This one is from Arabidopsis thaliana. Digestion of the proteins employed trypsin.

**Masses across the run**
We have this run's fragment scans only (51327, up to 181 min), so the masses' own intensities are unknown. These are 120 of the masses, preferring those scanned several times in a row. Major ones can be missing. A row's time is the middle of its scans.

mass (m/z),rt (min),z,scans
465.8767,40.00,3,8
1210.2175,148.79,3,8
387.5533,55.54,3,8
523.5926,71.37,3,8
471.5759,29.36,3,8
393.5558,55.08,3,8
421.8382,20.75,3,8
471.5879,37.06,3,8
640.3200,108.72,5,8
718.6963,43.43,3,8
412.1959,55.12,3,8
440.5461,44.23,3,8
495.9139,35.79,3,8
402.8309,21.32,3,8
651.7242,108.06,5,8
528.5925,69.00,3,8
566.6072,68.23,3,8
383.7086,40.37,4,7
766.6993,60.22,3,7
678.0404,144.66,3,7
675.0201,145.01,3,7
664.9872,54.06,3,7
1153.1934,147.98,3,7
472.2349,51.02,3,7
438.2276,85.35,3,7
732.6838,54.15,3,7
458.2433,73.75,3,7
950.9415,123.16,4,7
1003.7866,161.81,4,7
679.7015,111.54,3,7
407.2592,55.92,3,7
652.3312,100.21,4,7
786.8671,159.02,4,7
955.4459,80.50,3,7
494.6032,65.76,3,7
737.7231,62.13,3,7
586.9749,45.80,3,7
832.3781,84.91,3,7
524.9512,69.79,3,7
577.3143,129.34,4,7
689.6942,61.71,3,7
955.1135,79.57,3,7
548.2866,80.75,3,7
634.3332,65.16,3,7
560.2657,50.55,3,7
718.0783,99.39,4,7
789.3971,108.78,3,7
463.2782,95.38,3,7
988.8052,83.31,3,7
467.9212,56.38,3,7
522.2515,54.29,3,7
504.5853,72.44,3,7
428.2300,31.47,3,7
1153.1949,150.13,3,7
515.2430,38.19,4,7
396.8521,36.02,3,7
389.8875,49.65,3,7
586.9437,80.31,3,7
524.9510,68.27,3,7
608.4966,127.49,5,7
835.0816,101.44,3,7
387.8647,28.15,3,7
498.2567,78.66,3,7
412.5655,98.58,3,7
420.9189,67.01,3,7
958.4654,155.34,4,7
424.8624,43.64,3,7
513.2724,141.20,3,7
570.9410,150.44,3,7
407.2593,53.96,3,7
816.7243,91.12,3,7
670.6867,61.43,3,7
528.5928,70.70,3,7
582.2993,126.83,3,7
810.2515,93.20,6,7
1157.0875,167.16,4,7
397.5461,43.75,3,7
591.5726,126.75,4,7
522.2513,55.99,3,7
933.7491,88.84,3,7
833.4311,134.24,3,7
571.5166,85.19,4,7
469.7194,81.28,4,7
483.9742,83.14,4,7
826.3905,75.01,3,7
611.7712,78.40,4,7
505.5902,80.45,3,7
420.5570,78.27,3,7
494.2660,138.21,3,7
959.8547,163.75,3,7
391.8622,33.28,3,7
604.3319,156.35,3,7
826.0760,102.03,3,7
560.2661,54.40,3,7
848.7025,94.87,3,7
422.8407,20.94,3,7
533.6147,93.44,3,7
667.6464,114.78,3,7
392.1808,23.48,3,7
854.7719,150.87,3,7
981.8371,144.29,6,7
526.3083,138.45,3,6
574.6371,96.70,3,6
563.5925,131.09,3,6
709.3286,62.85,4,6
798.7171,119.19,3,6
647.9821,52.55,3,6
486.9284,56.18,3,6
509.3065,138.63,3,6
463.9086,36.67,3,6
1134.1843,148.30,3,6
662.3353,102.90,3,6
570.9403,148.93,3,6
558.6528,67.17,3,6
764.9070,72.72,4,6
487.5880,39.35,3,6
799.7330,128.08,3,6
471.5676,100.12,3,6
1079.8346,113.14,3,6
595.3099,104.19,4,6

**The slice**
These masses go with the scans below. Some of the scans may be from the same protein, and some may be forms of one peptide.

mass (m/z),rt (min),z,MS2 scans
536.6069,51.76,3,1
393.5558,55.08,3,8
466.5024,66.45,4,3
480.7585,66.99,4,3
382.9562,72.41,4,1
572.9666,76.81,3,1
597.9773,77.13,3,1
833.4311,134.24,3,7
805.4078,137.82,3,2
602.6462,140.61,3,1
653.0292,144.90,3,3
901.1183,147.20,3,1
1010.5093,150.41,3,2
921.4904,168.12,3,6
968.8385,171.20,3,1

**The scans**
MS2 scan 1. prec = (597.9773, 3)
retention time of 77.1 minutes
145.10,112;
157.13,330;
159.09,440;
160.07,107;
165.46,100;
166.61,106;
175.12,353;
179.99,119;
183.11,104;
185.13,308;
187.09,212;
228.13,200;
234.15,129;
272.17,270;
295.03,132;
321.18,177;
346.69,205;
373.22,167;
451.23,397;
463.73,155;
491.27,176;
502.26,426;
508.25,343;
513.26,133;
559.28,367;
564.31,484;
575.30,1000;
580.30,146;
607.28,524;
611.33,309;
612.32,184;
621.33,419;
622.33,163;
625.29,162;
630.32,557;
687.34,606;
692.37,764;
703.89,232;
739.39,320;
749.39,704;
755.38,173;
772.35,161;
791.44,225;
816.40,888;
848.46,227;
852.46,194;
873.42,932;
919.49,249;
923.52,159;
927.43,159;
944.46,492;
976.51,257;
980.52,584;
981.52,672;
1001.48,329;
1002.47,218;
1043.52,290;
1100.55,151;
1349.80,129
Top candidate: H[Carbamidomethyl]EIALQVQWQETPR (30%); or [Carbamidomethyl]-HEIALQVQWQETPR (30%); or HE[Carbamidomethyl]IALQVQWQETPR (5%)
Source protein: Transducin/WD40 repeat-like superfamily protein (AN1_LOCUS15418, A0A654FHP1), if the peptide is right
Assigned peaks (best match):
m/z 159.09: imm(W)
m/z 175.12: y1+
m/z 272.17: y2+
m/z 373.22: y3+
m/z 463.73: y7-H2O++
m/z 502.26: y4+
m/z 508.25: b4+
m/z 513.26: y8-H2O++
m/z 621.33: b5+
m/z 630.32: y5+
m/z 749.39: b6+
m/z 816.40: y6+
m/z 848.46: b7+
m/z 927.43: y7-NH3+
m/z 944.46: y7+
m/z 976.51: b8+
m/z 1043.52: y8+

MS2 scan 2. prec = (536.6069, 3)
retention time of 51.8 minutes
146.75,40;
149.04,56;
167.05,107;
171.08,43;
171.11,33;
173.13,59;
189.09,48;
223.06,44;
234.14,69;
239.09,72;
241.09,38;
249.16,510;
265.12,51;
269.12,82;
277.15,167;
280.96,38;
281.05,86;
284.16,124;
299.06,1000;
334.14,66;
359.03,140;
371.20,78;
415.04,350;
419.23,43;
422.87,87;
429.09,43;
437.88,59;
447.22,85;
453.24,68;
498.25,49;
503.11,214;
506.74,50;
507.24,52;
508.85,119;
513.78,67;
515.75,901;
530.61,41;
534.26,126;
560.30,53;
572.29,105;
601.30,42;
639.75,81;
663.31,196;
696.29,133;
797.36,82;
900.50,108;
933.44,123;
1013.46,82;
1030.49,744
Top candidate: LYTSIPGNVEYHSK (99%)
Source protein: Transducin/WD40 repeat-like superfamily protein (AN1_LOCUS15418, A0A654FHP1)
Assigned peaks:
m/z 171.08: int TS-H2O
m/z 189.09: int TS
m/z 234.14: y2+
m/z 249.16: a2+
m/z 265.12: int YT
m/z 269.12: int PGN
m/z 277.15: b2+
m/z 371.20: y3+
m/z 447.22: b4-H2O+
m/z 506.74: y9-H2O++
m/z 507.24: y9-NH3++
m/z 515.75: y9++
m/z 530.61: precursor-H2O+++
m/z 534.26: y4+
m/z 560.30: b5-H2O+
m/z 572.29: y10++
m/z 663.31: y5+
m/z 933.44: y8+
m/z 1013.46: y9-NH3+
m/z 1030.49: y9+

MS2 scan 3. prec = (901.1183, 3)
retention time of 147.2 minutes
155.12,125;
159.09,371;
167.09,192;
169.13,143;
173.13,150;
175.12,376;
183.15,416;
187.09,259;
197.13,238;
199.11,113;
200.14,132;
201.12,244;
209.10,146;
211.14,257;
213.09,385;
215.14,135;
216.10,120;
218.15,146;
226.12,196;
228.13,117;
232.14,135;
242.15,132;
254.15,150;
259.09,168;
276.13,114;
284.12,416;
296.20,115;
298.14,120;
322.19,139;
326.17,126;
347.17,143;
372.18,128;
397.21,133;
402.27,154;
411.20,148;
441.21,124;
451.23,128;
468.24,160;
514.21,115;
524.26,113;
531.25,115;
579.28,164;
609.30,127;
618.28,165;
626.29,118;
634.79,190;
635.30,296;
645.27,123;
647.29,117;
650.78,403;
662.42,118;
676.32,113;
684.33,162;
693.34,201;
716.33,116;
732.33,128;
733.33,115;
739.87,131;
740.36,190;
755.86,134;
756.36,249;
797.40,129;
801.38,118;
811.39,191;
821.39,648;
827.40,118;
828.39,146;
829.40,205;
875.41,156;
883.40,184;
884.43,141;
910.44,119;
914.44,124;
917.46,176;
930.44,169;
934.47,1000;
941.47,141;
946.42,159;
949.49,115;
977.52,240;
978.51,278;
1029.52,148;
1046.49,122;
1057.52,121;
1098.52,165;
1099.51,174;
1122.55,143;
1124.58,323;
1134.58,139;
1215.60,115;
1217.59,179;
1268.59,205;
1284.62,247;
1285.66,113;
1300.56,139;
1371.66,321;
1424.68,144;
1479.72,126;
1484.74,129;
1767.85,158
Top candidate: AHLEQNQLPDALSC[Carbamidomethyl]FDEAFLALAK (99%)
Source protein: Transducin/WD40 repeat-like superfamily protein (AN1_LOCUS15418, A0A654FHP1)
Assigned peaks:
m/z 200.14: y2-H2O+
m/z 201.12: y2-NH3+
m/z 209.10: b2+
m/z 218.15: y2+
m/z 226.12: b4++
m/z 284.12: int PDA
m/z 322.19: b3+
m/z 326.17: int LPD
m/z 347.17: b6++
m/z 397.21: int LPDA
m/z 402.27: y4+
m/z 411.20: b7++
m/z 451.23: b4+
m/z 579.28: b5+
m/z 609.30: b11++
m/z 662.42: y6+
m/z 693.34: b6+
m/z 821.39: b7+
m/z 827.40: y15-NH3++
m/z 884.43: y16++
m/z 934.47: b8+
m/z 1217.59: b11+
m/z 1284.62: y11+
m/z 1371.66: y12+
m/z 1484.74: y13+
m/z 1767.85: y16+

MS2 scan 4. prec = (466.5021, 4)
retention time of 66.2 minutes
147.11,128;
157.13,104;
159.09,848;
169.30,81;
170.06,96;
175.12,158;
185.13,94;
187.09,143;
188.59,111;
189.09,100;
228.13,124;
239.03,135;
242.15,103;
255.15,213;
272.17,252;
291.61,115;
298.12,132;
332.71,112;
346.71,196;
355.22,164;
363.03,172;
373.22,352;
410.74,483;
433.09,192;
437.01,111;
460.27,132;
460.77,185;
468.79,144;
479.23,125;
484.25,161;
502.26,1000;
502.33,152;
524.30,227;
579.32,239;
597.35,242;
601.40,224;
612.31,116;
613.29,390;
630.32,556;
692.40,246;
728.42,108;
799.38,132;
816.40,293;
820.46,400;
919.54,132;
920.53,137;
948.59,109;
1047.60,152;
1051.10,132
Top candidate: KHEIALQVQWQETPR (99%)
Source protein: Transducin/WD40 repeat-like superfamily protein (AN1_LOCUS15418, A0A654FHP1)
Assigned peaks:
m/z 157.13: int IA-CO
m/z 159.09: imm(W)
m/z 175.12: y1+
m/z 185.13: int IA
m/z 228.13: int QV
m/z 242.15: int LQ
m/z 255.15: y2-NH3+
m/z 272.17: y2+
m/z 346.71: b6++
m/z 373.22: y3+
m/z 410.74: b7++
m/z 460.27: b8++
m/z 484.25: y4-H2O+
m/z 502.26: y4+
m/z 524.30: b9++
m/z 579.32: b5+
m/z 612.31: y5-H2O+
m/z 613.29: y5-NH3+
m/z 630.32: y5+
m/z 692.40: b6+
m/z 799.38: y6-NH3+
m/z 816.40: y6+
m/z 820.46: b7+
m/z 919.54: b8+
m/z 1047.60: b9+

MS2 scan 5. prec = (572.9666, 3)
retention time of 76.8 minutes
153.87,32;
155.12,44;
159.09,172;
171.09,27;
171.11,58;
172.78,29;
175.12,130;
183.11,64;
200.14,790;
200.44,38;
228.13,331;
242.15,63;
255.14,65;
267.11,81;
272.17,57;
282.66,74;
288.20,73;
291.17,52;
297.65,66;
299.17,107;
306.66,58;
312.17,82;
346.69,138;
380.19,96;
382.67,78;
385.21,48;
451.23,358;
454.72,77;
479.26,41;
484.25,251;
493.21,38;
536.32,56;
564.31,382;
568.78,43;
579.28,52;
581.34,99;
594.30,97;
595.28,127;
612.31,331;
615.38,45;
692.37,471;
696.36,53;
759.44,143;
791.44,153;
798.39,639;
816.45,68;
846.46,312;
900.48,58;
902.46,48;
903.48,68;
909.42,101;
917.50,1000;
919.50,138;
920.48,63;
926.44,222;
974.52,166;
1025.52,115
Top candidate: HEIALQVQWQET[Dehydrated]PR (50%); or HEIALQVQWQE[Dehydrated]TPR (40%)
Source protein: Transducin/WD40 repeat-like superfamily protein (AN1_LOCUS15418, A0A654FHP1)
Assigned peaks (best match):
m/z 159.09: imm(W)
m/z 175.12: y1+
m/z 200.14: int QV-CO
m/z 228.13: int QV
m/z 242.15: int LQ
m/z 255.14: y2-NH3+
m/z 267.11: b2+
m/z 272.17: y2+
m/z 282.66: b5++
m/z 297.65: y5-H2O++
m/z 306.66: y5++
m/z 346.69: b6++
m/z 380.19: b3+
m/z 451.23: b4+
m/z 454.72: y7-H2O++
m/z 484.25: y4+
m/z 536.32: a5+
m/z 564.31: b5+
m/z 568.78: y9-NH3++
m/z 594.30: y5-H2O+
m/z 595.28: y5-NH3+
m/z 612.31: y5+
m/z 692.37: b6+
m/z 791.44: b7+
m/z 798.39: y6+
m/z 909.42: y7-NH3+
m/z 919.50: b8+
m/z 926.44: y7+
m/z 1025.52: y8+

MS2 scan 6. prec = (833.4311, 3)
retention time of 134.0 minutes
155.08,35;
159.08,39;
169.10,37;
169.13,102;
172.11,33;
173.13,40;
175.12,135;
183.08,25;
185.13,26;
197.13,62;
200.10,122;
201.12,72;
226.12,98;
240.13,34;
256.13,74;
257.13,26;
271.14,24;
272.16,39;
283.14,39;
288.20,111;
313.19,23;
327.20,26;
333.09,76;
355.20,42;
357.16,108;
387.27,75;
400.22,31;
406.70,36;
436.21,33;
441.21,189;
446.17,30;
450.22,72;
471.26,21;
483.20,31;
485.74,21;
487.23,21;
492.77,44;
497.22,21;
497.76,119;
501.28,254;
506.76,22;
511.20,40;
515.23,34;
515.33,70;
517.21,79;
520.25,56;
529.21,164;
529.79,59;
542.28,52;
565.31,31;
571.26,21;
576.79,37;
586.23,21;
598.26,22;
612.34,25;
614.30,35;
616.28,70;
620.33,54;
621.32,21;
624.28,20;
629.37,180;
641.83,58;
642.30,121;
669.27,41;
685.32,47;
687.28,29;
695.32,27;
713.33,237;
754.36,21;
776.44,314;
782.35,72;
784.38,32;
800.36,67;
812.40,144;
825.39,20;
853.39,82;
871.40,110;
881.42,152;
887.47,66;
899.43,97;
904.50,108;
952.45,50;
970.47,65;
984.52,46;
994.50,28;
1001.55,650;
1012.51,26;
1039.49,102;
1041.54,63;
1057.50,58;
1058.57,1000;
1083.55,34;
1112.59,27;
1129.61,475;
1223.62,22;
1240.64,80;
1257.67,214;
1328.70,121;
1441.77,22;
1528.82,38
Top candidate: SAPVC[Carbamidomethyl]GDLAVSLAQAGPQFNQVLR (99%)
Source protein: Transducin/WD40 repeat-like superfamily protein (AN1_LOCUS15418, A0A654FHP1)
Assigned peaks:
m/z 155.08: int GP
m/z 159.08: b2+
m/z 169.10: int AP
m/z 169.13: int PV-CO
m/z 172.11: int AQ-CO
m/z 173.13: int SL-CO
m/z 175.12: y1+
m/z 185.13: int LA
m/z 197.13: int PV
m/z 200.10: int AQ
m/z 201.12: int SL
m/z 226.12: int PQ
m/z 256.13: b3+
m/z 257.13: int QAG
m/z 271.14: int AQA
m/z 272.16: int SLA
m/z 283.14: int GPQ
m/z 288.20: y2+
m/z 313.19: int LAQ
m/z 327.20: a4+
m/z 333.09: int C[Carbamidomethyl]GD
m/z 355.20: b4+
m/z 387.27: y3+
m/z 400.22: int SLAQ
m/z 446.17: int C[Carbamidomethyl]GDL
m/z 487.23: a5+
m/z 492.77: y8-NH3++
m/z 497.22: b5-H2O+
m/z 501.28: y8++
m/z 515.23: b5+
m/z 515.33: y4+
m/z 529.21: int PVC[Carbamidomethyl]GD
m/z 529.79: y9++
m/z 565.31: y10++
m/z 629.37: y5+
m/z 669.27: b7-H2O+
m/z 687.28: b7+
m/z 776.44: y6+
m/z 782.35: b8-H2O+
m/z 800.36: b8+
m/z 853.39: b9-H2O+
m/z 871.40: b9+
m/z 887.47: y7-NH3+
m/z 904.50: y7+
m/z 952.45: b10-H2O+
m/z 970.47: b10+
m/z 984.52: y8-NH3+
m/z 1001.55: y8+
m/z 1039.49: b11-H2O+
m/z 1057.50: b11+
m/z 1058.57: y9+
m/z 1112.59: y10-NH3+
m/z 1129.61: y10+
m/z 1240.64: y11-NH3+
m/z 1257.67: y11+
m/z 1328.70: y12+
m/z 1528.82: y14+

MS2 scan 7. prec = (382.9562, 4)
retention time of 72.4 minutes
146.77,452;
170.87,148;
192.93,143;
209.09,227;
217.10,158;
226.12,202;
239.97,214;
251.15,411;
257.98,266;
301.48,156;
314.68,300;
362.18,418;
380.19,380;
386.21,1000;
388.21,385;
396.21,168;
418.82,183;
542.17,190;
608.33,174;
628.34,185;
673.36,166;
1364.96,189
Top candidate: HLELNFFNKPNR (90%)
Source protein: Transducin/WD40 repeat-like superfamily protein (AN1_LOCUS15418, A0A654FHP1)
Assigned peaks:
m/z 251.15: b2+
m/z 314.68: y5++
m/z 362.18: b3-H2O+
m/z 380.19: b3+
m/z 386.21: y3+
m/z 388.21: y6++
m/z 628.34: y5+

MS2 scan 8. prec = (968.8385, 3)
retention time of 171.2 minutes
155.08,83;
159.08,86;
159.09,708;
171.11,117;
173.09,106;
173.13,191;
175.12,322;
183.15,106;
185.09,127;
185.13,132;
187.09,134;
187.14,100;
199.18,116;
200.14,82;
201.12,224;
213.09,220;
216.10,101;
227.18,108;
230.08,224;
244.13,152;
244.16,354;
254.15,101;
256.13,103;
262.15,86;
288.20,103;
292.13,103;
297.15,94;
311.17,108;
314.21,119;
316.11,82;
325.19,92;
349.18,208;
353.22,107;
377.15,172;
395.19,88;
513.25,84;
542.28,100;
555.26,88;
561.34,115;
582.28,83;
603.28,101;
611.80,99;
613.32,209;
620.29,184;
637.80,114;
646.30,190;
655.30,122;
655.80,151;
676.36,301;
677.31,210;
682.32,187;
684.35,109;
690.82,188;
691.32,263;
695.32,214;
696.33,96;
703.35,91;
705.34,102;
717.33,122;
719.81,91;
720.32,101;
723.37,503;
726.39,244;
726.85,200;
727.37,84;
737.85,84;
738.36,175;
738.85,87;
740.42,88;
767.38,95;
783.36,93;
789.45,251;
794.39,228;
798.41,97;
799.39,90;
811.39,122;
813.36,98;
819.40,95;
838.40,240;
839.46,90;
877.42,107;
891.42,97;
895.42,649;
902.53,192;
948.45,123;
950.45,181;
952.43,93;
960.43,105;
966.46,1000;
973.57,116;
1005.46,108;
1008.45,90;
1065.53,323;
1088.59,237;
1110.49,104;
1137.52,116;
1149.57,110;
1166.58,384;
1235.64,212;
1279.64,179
Top candidate: LALDEAIILAWTNDEFDALLDLVSSR as its M+1 isotope (80%); or LALDEAIILAWTN[Deamidated]DEFDALLDLVSSR (20%)
Source protein: DExH-box ATP-dependent RNA helicase DExH6 (HVT1, F4INY4)
Assigned peaks (best match):
m/z 159.09: imm(W)
m/z 175.12: y1+
m/z 185.13: b2+
m/z 262.15: y2+
m/z 349.18: y3+
m/z 542.28: b5+
m/z 561.34: y5+
m/z 613.32: b6+
m/z 676.36: y6+
m/z 789.45: y7+
m/z 902.53: y8+
m/z 973.57: y9+
m/z 1088.59: y10+
m/z 1235.64: y11+

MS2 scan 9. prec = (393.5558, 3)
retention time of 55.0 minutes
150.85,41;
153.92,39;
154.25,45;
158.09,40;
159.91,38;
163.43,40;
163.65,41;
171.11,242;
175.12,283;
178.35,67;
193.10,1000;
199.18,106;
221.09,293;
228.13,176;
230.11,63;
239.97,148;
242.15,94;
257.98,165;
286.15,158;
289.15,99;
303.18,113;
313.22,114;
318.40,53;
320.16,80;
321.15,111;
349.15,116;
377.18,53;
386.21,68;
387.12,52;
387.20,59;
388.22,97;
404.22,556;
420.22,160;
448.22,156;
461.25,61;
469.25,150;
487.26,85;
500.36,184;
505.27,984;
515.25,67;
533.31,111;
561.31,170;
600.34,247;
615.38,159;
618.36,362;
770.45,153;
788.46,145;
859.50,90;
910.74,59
Top candidate: GYVAGILTTQR (99%)
Source protein: Transducin/WD40 repeat-like superfamily protein (AN1_LOCUS15418, A0A654FHP1)
Assigned peaks:
m/z 158.09: y1-NH3+
m/z 171.11: int VA
m/z 175.12: y1+
m/z 193.10: a2+
m/z 221.09: b2+
m/z 228.13: int VAG
m/z 230.11: int TQ
m/z 242.15: int AGI
m/z 286.15: y2-NH3+
m/z 303.18: y2+
m/z 320.16: b3+
m/z 386.21: y3-H2O+
m/z 387.20: y3-NH3+
m/z 404.22: y3+
m/z 420.22: a5+
m/z 448.22: b5+
m/z 487.26: y4-H2O+
m/z 505.27: y4+
m/z 533.31: a6+
m/z 561.31: b6+
m/z 600.34: y5-H2O+
m/z 618.36: y5+
m/z 770.45: y7-H2O+
m/z 788.46: y7+
m/z 859.50: y8+

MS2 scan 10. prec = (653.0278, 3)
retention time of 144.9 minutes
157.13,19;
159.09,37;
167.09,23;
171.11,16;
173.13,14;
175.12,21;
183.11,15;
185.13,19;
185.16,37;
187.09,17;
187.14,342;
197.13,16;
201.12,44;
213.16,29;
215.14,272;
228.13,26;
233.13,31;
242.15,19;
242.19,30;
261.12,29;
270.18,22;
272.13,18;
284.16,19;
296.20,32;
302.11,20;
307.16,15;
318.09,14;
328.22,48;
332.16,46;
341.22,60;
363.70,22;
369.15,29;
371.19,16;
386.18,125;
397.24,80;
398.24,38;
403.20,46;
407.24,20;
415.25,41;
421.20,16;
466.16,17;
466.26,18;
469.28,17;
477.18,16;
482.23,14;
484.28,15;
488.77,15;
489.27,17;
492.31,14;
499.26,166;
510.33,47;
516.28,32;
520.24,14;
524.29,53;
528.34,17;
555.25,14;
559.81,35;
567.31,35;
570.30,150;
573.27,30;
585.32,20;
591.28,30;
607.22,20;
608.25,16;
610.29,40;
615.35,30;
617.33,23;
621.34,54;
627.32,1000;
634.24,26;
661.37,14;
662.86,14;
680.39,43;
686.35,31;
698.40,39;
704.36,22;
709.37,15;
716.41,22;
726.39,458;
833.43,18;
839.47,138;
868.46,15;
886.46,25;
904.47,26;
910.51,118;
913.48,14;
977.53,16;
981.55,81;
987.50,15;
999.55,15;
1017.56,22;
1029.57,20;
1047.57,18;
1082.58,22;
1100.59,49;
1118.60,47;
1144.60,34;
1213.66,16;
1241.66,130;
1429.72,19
Top candidate: TILSISTPYAALVGALND[Dehydrated]R (90%)
Source protein: Transducin/WD40 repeat-like superfamily protein (AN1_LOCUS15418, A0A654FHP1)
Assigned peaks:
m/z 157.13: int AL-CO
m/z 173.13: int LS-CO
m/z 175.12: y1+
m/z 183.11: int LS-H2O
m/z 185.13: int AL
m/z 185.16: int LV-CO
m/z 187.14: a2+
m/z 197.13: b2-H2O+
m/z 201.12: int LS
m/z 213.16: int LV
m/z 215.14: b2+
m/z 228.13: int LN
m/z 233.13: int PY-CO
m/z 261.12: int PY
m/z 270.18: int LVG
m/z 272.13: y2+
m/z 328.22: b3+
m/z 332.16: int PYA
m/z 341.22: int ALVG
m/z 363.70: y7++
m/z 369.15: y3-NH3+
m/z 386.18: y3+
m/z 397.24: b4-H2O+
m/z 403.20: int PYAA
m/z 415.25: b4+
m/z 482.23: y4-NH3+
m/z 499.26: y4+
m/z 510.33: b5-H2O+
m/z 516.28: int PYAAL
m/z 528.34: b5+
m/z 570.30: y5+
m/z 610.29: y6-NH3+
m/z 621.34: y12++
m/z 627.32: y6+
m/z 662.86: y13-H2O++
m/z 698.40: b7-H2O+
m/z 709.37: y7-NH3+
m/z 716.41: b7+
m/z 726.39: y7+
m/z 839.47: y8+
m/z 910.51: y9+
m/z 981.55: y10+
m/z 1047.57: b10+
m/z 1100.59: b11-H2O+
m/z 1118.60: b11+
m/z 1144.60: y11+
m/z 1241.66: y12+
m/z 1429.72: y14+

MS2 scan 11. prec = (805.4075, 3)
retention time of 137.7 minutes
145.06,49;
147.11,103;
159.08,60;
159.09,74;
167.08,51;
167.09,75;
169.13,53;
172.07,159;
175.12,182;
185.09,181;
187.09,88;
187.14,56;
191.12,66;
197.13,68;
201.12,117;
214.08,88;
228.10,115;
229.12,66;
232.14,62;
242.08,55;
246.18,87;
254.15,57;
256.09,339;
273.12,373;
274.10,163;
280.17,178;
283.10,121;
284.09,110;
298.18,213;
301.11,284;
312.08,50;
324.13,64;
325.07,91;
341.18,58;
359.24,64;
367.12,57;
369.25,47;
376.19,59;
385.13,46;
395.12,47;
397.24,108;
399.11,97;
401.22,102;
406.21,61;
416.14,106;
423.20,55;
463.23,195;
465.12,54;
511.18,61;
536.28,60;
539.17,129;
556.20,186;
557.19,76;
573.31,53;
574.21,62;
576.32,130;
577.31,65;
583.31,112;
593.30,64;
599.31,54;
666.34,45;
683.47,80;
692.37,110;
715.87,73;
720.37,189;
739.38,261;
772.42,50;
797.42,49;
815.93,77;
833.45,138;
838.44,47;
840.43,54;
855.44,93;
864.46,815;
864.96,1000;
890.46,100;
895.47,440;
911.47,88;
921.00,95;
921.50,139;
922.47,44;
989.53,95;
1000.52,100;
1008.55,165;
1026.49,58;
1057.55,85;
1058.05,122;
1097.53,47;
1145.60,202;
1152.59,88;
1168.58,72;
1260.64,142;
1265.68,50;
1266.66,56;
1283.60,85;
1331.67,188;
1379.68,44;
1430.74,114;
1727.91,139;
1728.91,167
Top candidate: [Carbamidomethyl]-NEDGTIPSIVADHIGVYLGC[Carbamidomethyl]VK (75%); or NE[Carbamidomethyl]DGTIPSIVADHIGVYLGC[Carbamidomethyl]VK (10%)
Source protein: Transducin/WD40 repeat-like superfamily protein (AN1_LOCUS15418, A0A654FHP1)
Assigned peaks (best match):
m/z 147.11: y1+
m/z 159.08: int GT
m/z 167.08: int PS-H2O
m/z 172.07: b1+
m/z 185.09: int PS
m/z 201.12: int SI
m/z 246.18: y2+
m/z 256.09: int DGT-H2O
m/z 273.12: a2+
m/z 274.10: int DGT
m/z 280.17: int IPS-H2O
m/z 283.10: b2-H2O+
m/z 284.09: b2-NH3+
m/z 298.18: int IPS
m/z 301.11: b2+
m/z 324.13: int ADH
m/z 397.24: int PSIV
m/z 399.11: b3-NH3+
m/z 406.21: y3+
m/z 416.14: b3+
m/z 423.20: int VADH
m/z 463.23: y4+
m/z 556.20: b5-H2O+
m/z 573.31: y10++
m/z 574.21: b5+
m/z 576.32: y5+
m/z 583.31: int PSIVAD
m/z 666.34: y12++
m/z 715.87: y13++
m/z 739.38: y6+
m/z 772.42: y14++
m/z 815.93: y15++
m/z 838.44: y7+
m/z 864.46: y16++
m/z 864.96: y16++ isotope
m/z 895.47: y8+
m/z 921.00: y17++
m/z 921.50: y17++ isotope
m/z 1008.55: y9+
m/z 1057.55: y20++
m/z 1058.05: y20++ isotope
m/z 1145.60: y10+
m/z 1260.64: y11+
m/z 1331.67: y12+
m/z 1430.74: y13+
m/z 1727.91: y16+
m/z 1728.91: y16+ isotope

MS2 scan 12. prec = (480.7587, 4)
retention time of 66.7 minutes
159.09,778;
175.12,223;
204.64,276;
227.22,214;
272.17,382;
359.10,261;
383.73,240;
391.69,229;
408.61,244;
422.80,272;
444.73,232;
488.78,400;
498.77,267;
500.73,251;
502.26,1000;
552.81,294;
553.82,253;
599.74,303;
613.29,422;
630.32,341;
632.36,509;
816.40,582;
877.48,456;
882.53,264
Top candidate: KH[Carbamidomethyl]EIALQVQWQETPR (35%); or [Carbamidomethyl]-KHEIALQVQWQETPR (25%); or KHE[Carbamidomethyl]IALQVQWQETPR (5%)
Source protein: Transducin/WD40 repeat-like superfamily protein (AN1_LOCUS15418, A0A654FHP1), if the peptide is right
Assigned peaks (best match):
m/z 159.09: imm(W)
m/z 175.12: y1+
m/z 272.17: y2+
m/z 488.78: b8++
m/z 502.26: y4+
m/z 552.81: b9++
m/z 613.29: y5-NH3+
m/z 630.32: y5+
m/z 816.40: y6+
m/z 877.48: b7+

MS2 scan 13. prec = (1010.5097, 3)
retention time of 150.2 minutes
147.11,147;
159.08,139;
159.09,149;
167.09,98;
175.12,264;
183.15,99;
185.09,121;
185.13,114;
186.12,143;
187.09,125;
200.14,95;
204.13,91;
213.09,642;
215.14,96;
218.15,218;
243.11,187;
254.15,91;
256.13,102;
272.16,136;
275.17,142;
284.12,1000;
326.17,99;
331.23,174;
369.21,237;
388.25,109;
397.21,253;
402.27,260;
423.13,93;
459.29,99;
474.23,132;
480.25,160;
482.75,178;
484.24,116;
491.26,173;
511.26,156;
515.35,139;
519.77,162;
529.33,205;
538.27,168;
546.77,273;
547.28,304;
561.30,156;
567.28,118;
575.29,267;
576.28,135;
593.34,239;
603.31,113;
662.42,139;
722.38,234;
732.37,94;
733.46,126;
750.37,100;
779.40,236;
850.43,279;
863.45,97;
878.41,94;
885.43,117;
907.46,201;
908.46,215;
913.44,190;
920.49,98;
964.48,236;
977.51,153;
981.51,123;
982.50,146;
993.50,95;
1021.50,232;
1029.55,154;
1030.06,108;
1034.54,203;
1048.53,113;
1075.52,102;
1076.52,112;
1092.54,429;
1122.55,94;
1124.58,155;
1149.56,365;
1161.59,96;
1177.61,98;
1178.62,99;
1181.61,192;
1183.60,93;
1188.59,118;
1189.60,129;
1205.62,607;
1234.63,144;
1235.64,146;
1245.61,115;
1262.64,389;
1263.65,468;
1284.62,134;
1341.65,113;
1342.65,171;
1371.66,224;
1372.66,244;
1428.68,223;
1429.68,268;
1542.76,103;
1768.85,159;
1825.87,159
Top candidate: TGLAHLEQNQLPDALSC[Carbamidomethyl]FDE[Carbamidomethyl]AFLALAK (45%); or TGLAHLEQNQLPDALSC[Carbamidomethyl]FD[Carbamidomethyl]EAFLALAK (25%); or TGLAHLEQNQLPD[Carbamidomethyl]ALSC[Carbamidomethyl]FDEAFLALAK (5%)
Source protein: Transducin/WD40 repeat-like superfamily protein (AN1_LOCUS15418, A0A654FHP1), if the peptide is right
Assigned peaks (best match):
m/z 147.11: y1+
m/z 159.08: b2+
m/z 200.14: y2-H2O+
m/z 218.15: y2+
m/z 254.15: b3-H2O+
m/z 272.16: b3+
m/z 284.12: int PDA
m/z 326.17: int LPD
m/z 331.23: y3+
m/z 397.21: int LPDA
m/z 402.27: y4+
m/z 423.13: int C[Carbamidomethyl]FD
m/z 474.23: b9-NH3++
m/z 480.25: b5+
m/z 482.75: b9++
m/z 484.24: int PDALS
m/z 515.35: y5+
m/z 538.27: b10-NH3++
m/z 546.77: b10++
m/z 547.28: b10++ isotope
m/z 593.34: b6+
m/z 603.31: b11++
m/z 662.42: y6+
m/z 722.38: b7+
m/z 733.46: y7+
m/z 850.43: b8+
m/z 964.48: b9+
m/z 1034.54: y9+
m/z 1075.52: b10-NH3+
m/z 1076.52: b10-NH3+ isotope
m/z 1092.54: b10+
m/z 1181.61: y10+
m/z 1188.59: b11-NH3+
m/z 1189.60: b11-NH3+ isotope
m/z 1205.62: b11+
m/z 1341.65: y11+
m/z 1342.65: y11+ isotope
m/z 1428.68: y12+
m/z 1429.68: y12+ isotope

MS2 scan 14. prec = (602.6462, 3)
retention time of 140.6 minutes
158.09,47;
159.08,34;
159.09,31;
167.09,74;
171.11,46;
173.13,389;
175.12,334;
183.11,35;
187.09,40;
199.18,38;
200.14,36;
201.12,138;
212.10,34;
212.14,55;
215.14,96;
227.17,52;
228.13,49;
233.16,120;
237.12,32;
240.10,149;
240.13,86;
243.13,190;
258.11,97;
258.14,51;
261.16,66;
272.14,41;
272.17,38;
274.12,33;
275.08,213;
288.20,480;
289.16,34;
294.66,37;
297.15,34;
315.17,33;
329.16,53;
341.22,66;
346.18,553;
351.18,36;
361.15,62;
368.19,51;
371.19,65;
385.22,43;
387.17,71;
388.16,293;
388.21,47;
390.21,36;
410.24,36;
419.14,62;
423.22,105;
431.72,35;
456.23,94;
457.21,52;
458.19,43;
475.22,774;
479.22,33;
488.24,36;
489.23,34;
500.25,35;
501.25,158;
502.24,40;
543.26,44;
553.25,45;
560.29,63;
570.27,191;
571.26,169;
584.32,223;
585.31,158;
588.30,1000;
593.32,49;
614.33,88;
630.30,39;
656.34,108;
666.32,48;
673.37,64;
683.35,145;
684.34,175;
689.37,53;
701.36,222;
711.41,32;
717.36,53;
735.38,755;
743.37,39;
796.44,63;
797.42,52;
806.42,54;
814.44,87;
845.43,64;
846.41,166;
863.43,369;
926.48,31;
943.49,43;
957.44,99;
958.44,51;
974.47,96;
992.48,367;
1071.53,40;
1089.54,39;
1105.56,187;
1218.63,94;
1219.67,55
Top candidate: SIC[Carbamidomethyl]NLLIEQFLEGNR (99%)
Source protein: DExH-box ATP-dependent RNA helicase DExH16, mitochondrial (SUV3, Q9SMX1)
Assigned peaks:
m/z 158.09: y1-NH3+
m/z 173.13: a2+
m/z 175.12: y1+
m/z 183.11: b2-H2O+
m/z 199.18: int LL-CO
m/z 200.14: int NL-CO
m/z 201.12: b2+
m/z 215.14: int IE-CO
m/z 227.17: int LL
m/z 228.13: int NL
m/z 233.16: int FL-CO
m/z 240.10: int EQ-H2O
m/z 243.13: int IE
m/z 258.11: int EQ
m/z 261.16: int FL
m/z 272.14: y2-NH3+
m/z 274.12: int IC[Carbamidomethyl]
m/z 275.08: int C[Carbamidomethyl]N
m/z 289.16: y2+
m/z 294.66: y5++
m/z 329.16: y3-NH3+
m/z 341.22: int NLL
m/z 346.18: y3+
m/z 361.15: b3+
m/z 368.19: y6++
m/z 371.19: int IEQ
m/z 388.16: int IC[Carbamidomethyl]N
m/z 423.22: y7-H2O++
m/z 475.22: y4+
m/z 501.25: int IC[Carbamidomethyl]NL
m/z 570.27: b5-H2O+
m/z 588.30: y5+
m/z 673.37: a6+
m/z 683.35: b6-H2O+
m/z 684.34: b6-NH3+
m/z 701.36: b6+
m/z 717.36: y6-H2O+
m/z 735.38: y6+
m/z 796.44: b7-H2O+
m/z 797.42: b7-NH3+
m/z 814.44: b7+
m/z 845.43: y7-H2O+
m/z 846.41: y7-NH3+
m/z 863.43: y7+
m/z 943.49: b8+
m/z 974.47: y8-H2O+
m/z 992.48: y8+
m/z 1105.56: y9+

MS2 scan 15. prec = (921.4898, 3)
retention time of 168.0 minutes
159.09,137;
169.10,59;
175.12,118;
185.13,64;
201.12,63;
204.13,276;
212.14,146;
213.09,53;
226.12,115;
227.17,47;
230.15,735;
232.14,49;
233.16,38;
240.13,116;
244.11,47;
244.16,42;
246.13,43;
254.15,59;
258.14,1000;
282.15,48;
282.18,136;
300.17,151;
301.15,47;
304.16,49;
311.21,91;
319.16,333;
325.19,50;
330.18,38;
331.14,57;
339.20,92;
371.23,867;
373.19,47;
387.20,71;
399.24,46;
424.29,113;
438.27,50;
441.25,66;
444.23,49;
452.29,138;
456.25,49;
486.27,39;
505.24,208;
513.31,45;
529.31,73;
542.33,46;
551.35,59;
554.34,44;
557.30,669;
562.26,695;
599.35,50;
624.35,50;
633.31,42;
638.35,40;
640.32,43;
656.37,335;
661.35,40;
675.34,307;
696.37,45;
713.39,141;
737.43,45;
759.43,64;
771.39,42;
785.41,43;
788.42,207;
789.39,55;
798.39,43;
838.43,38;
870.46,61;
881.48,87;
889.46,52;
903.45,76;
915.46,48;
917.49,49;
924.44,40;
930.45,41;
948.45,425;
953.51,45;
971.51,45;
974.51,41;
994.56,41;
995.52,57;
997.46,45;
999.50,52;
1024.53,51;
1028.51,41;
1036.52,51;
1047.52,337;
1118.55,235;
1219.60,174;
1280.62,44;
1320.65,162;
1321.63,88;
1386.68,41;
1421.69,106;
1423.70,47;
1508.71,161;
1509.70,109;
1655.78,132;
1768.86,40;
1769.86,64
Top candidate: [Carbamidomethyl]-SLLWVGPALLFSTTTAVC[Carbamidomethyl]LLGWDGK (75%)
Source protein: Transducin/WD40 repeat-like superfamily protein (AN1_LOCUS15418, A0A654FHP1), if the peptide is right
Assigned peaks:
m/z 159.09: imm(W)
m/z 169.10: int PA
m/z 185.13: int AL
m/z 204.13: y2+
m/z 226.12: int GPA
m/z 227.17: int LL
m/z 230.15: a2+
m/z 240.13: b2-H2O+
m/z 244.11: int GW
m/z 254.15: int VGP
m/z 258.14: b2+
m/z 282.18: int PAL
m/z 300.17: int LW
m/z 301.15: y3-H2O+
m/z 319.16: y3+
m/z 331.14: int AVC[Carbamidomethyl]
m/z 339.20: int GPAL
m/z 371.23: b3+
m/z 373.19: int VC[Carbamidomethyl]L
m/z 387.20: int C[Carbamidomethyl]LL
m/z 444.23: int AVC[Carbamidomethyl]L
m/z 456.25: int LWVG
m/z 486.27: int VC[Carbamidomethyl]LL
m/z 505.24: y4+
m/z 542.33: int PALLF
m/z 557.30: b4+
m/z 562.26: y5+
m/z 638.35: b5-H2O+
m/z 656.37: b5+
m/z 675.34: y6+
m/z 713.39: b6+
m/z 771.39: y7-NH3+
m/z 788.42: y7+
m/z 881.48: b8+
m/z 930.45: y8-H2O+
m/z 948.45: y8+
m/z 994.56: b9+
m/z 1047.52: y9+
m/z 1118.55: y10+
m/z 1219.60: y11+
m/z 1320.65: y12+
m/z 1421.69: y13+
m/z 1508.71: y14+
m/z 1655.78: y15+
m/z 1768.86: y16+
m/z 1769.86: y16+ isotope

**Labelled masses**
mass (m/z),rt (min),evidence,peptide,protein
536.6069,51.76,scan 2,LYTSIPGNVEYHSK,Transducin/WD40 repeat-like superfamily protein (A0A654FHP1)
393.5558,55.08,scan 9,GYVAGILTTQR,Transducin/WD40 repeat-like superfamily protein (A0A654FHP1)
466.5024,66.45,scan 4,KHEIALQVQWQETPR,Transducin/WD40 repeat-like superfamily protein (A0A654FHP1)
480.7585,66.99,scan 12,KH[Carbamidomethyl]EIALQVQWQETPR (only a guess),"Transducin/WD40 repeat-like superfamily protein (A0A654FHP1), if the peptide is right"
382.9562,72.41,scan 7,HLELNFFNKPNR,Transducin/WD40 repeat-like superfamily protein (A0A654FHP1)
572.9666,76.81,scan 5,HEIALQVQWQET[Dehydrated]PR (site uncertain),Transducin/WD40 repeat-like superfamily protein (A0A654FHP1)
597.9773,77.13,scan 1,H[Carbamidomethyl]EIALQVQWQETPR (only a guess),"Transducin/WD40 repeat-like superfamily protein (A0A654FHP1), if the peptide is right"
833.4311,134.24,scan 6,SAPVC[Carbamidomethyl]GDLAVSLAQAGPQFNQVLR,Transducin/WD40 repeat-like superfamily protein (A0A654FHP1)
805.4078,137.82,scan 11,[Carbamidomethyl]-NEDGTIPSIVADHIGVYLGC[Carbamidomethyl]VK (site uncertain),Transducin/WD40 repeat-like superfamily protein (A0A654FHP1)
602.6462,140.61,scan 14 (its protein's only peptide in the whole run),SIC[Carbamidomethyl]NLLIEQFLEGNR,SUV3 (rests on one peptide)
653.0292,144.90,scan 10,TILSISTPYAALVGALND[Dehydrated]R,Transducin/WD40 repeat-like superfamily protein (A0A654FHP1)
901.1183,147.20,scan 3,AHLEQNQLPDALSC[Carbamidomethyl]FDEAFLALAK,Transducin/WD40 repeat-like superfamily protein (A0A654FHP1)
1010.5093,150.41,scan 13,TGLAHLEQNQLPDALSC[Carbamidomethyl]FDE[Carbamidomethyl]AFLALAK (only a guess),"Transducin/WD40 repeat-like superfamily protein (A0A654FHP1), if the peptide is right"
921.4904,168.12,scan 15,[Carbamidomethyl]-SLLWVGPALLFSTTTAVC[Carbamidomethyl]LLGWDGK (uncertain),"Transducin/WD40 repeat-like superfamily protein (A0A654FHP1), if the peptide is right"
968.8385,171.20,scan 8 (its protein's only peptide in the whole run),LALDEAIILAWTNDEFDALLDLVSSR as its M+1 isotope (uncertain),HVT1 (rests on one peptide)

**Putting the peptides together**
- Scans 2, 3, 4, 5, 6, 7, 9, 10 and 11: 9 peptides of Transducin/WD40 repeat-like superfamily protein (AN1_LOCUS15418, A0A654FHP1). These scans cover residues 454-465, 497-510, 677-702, 734-752, 826-849, 1013-1034 and 1377-1400 of its 1584 residues. Scans 1, 12, 13 and 15 may belong here too.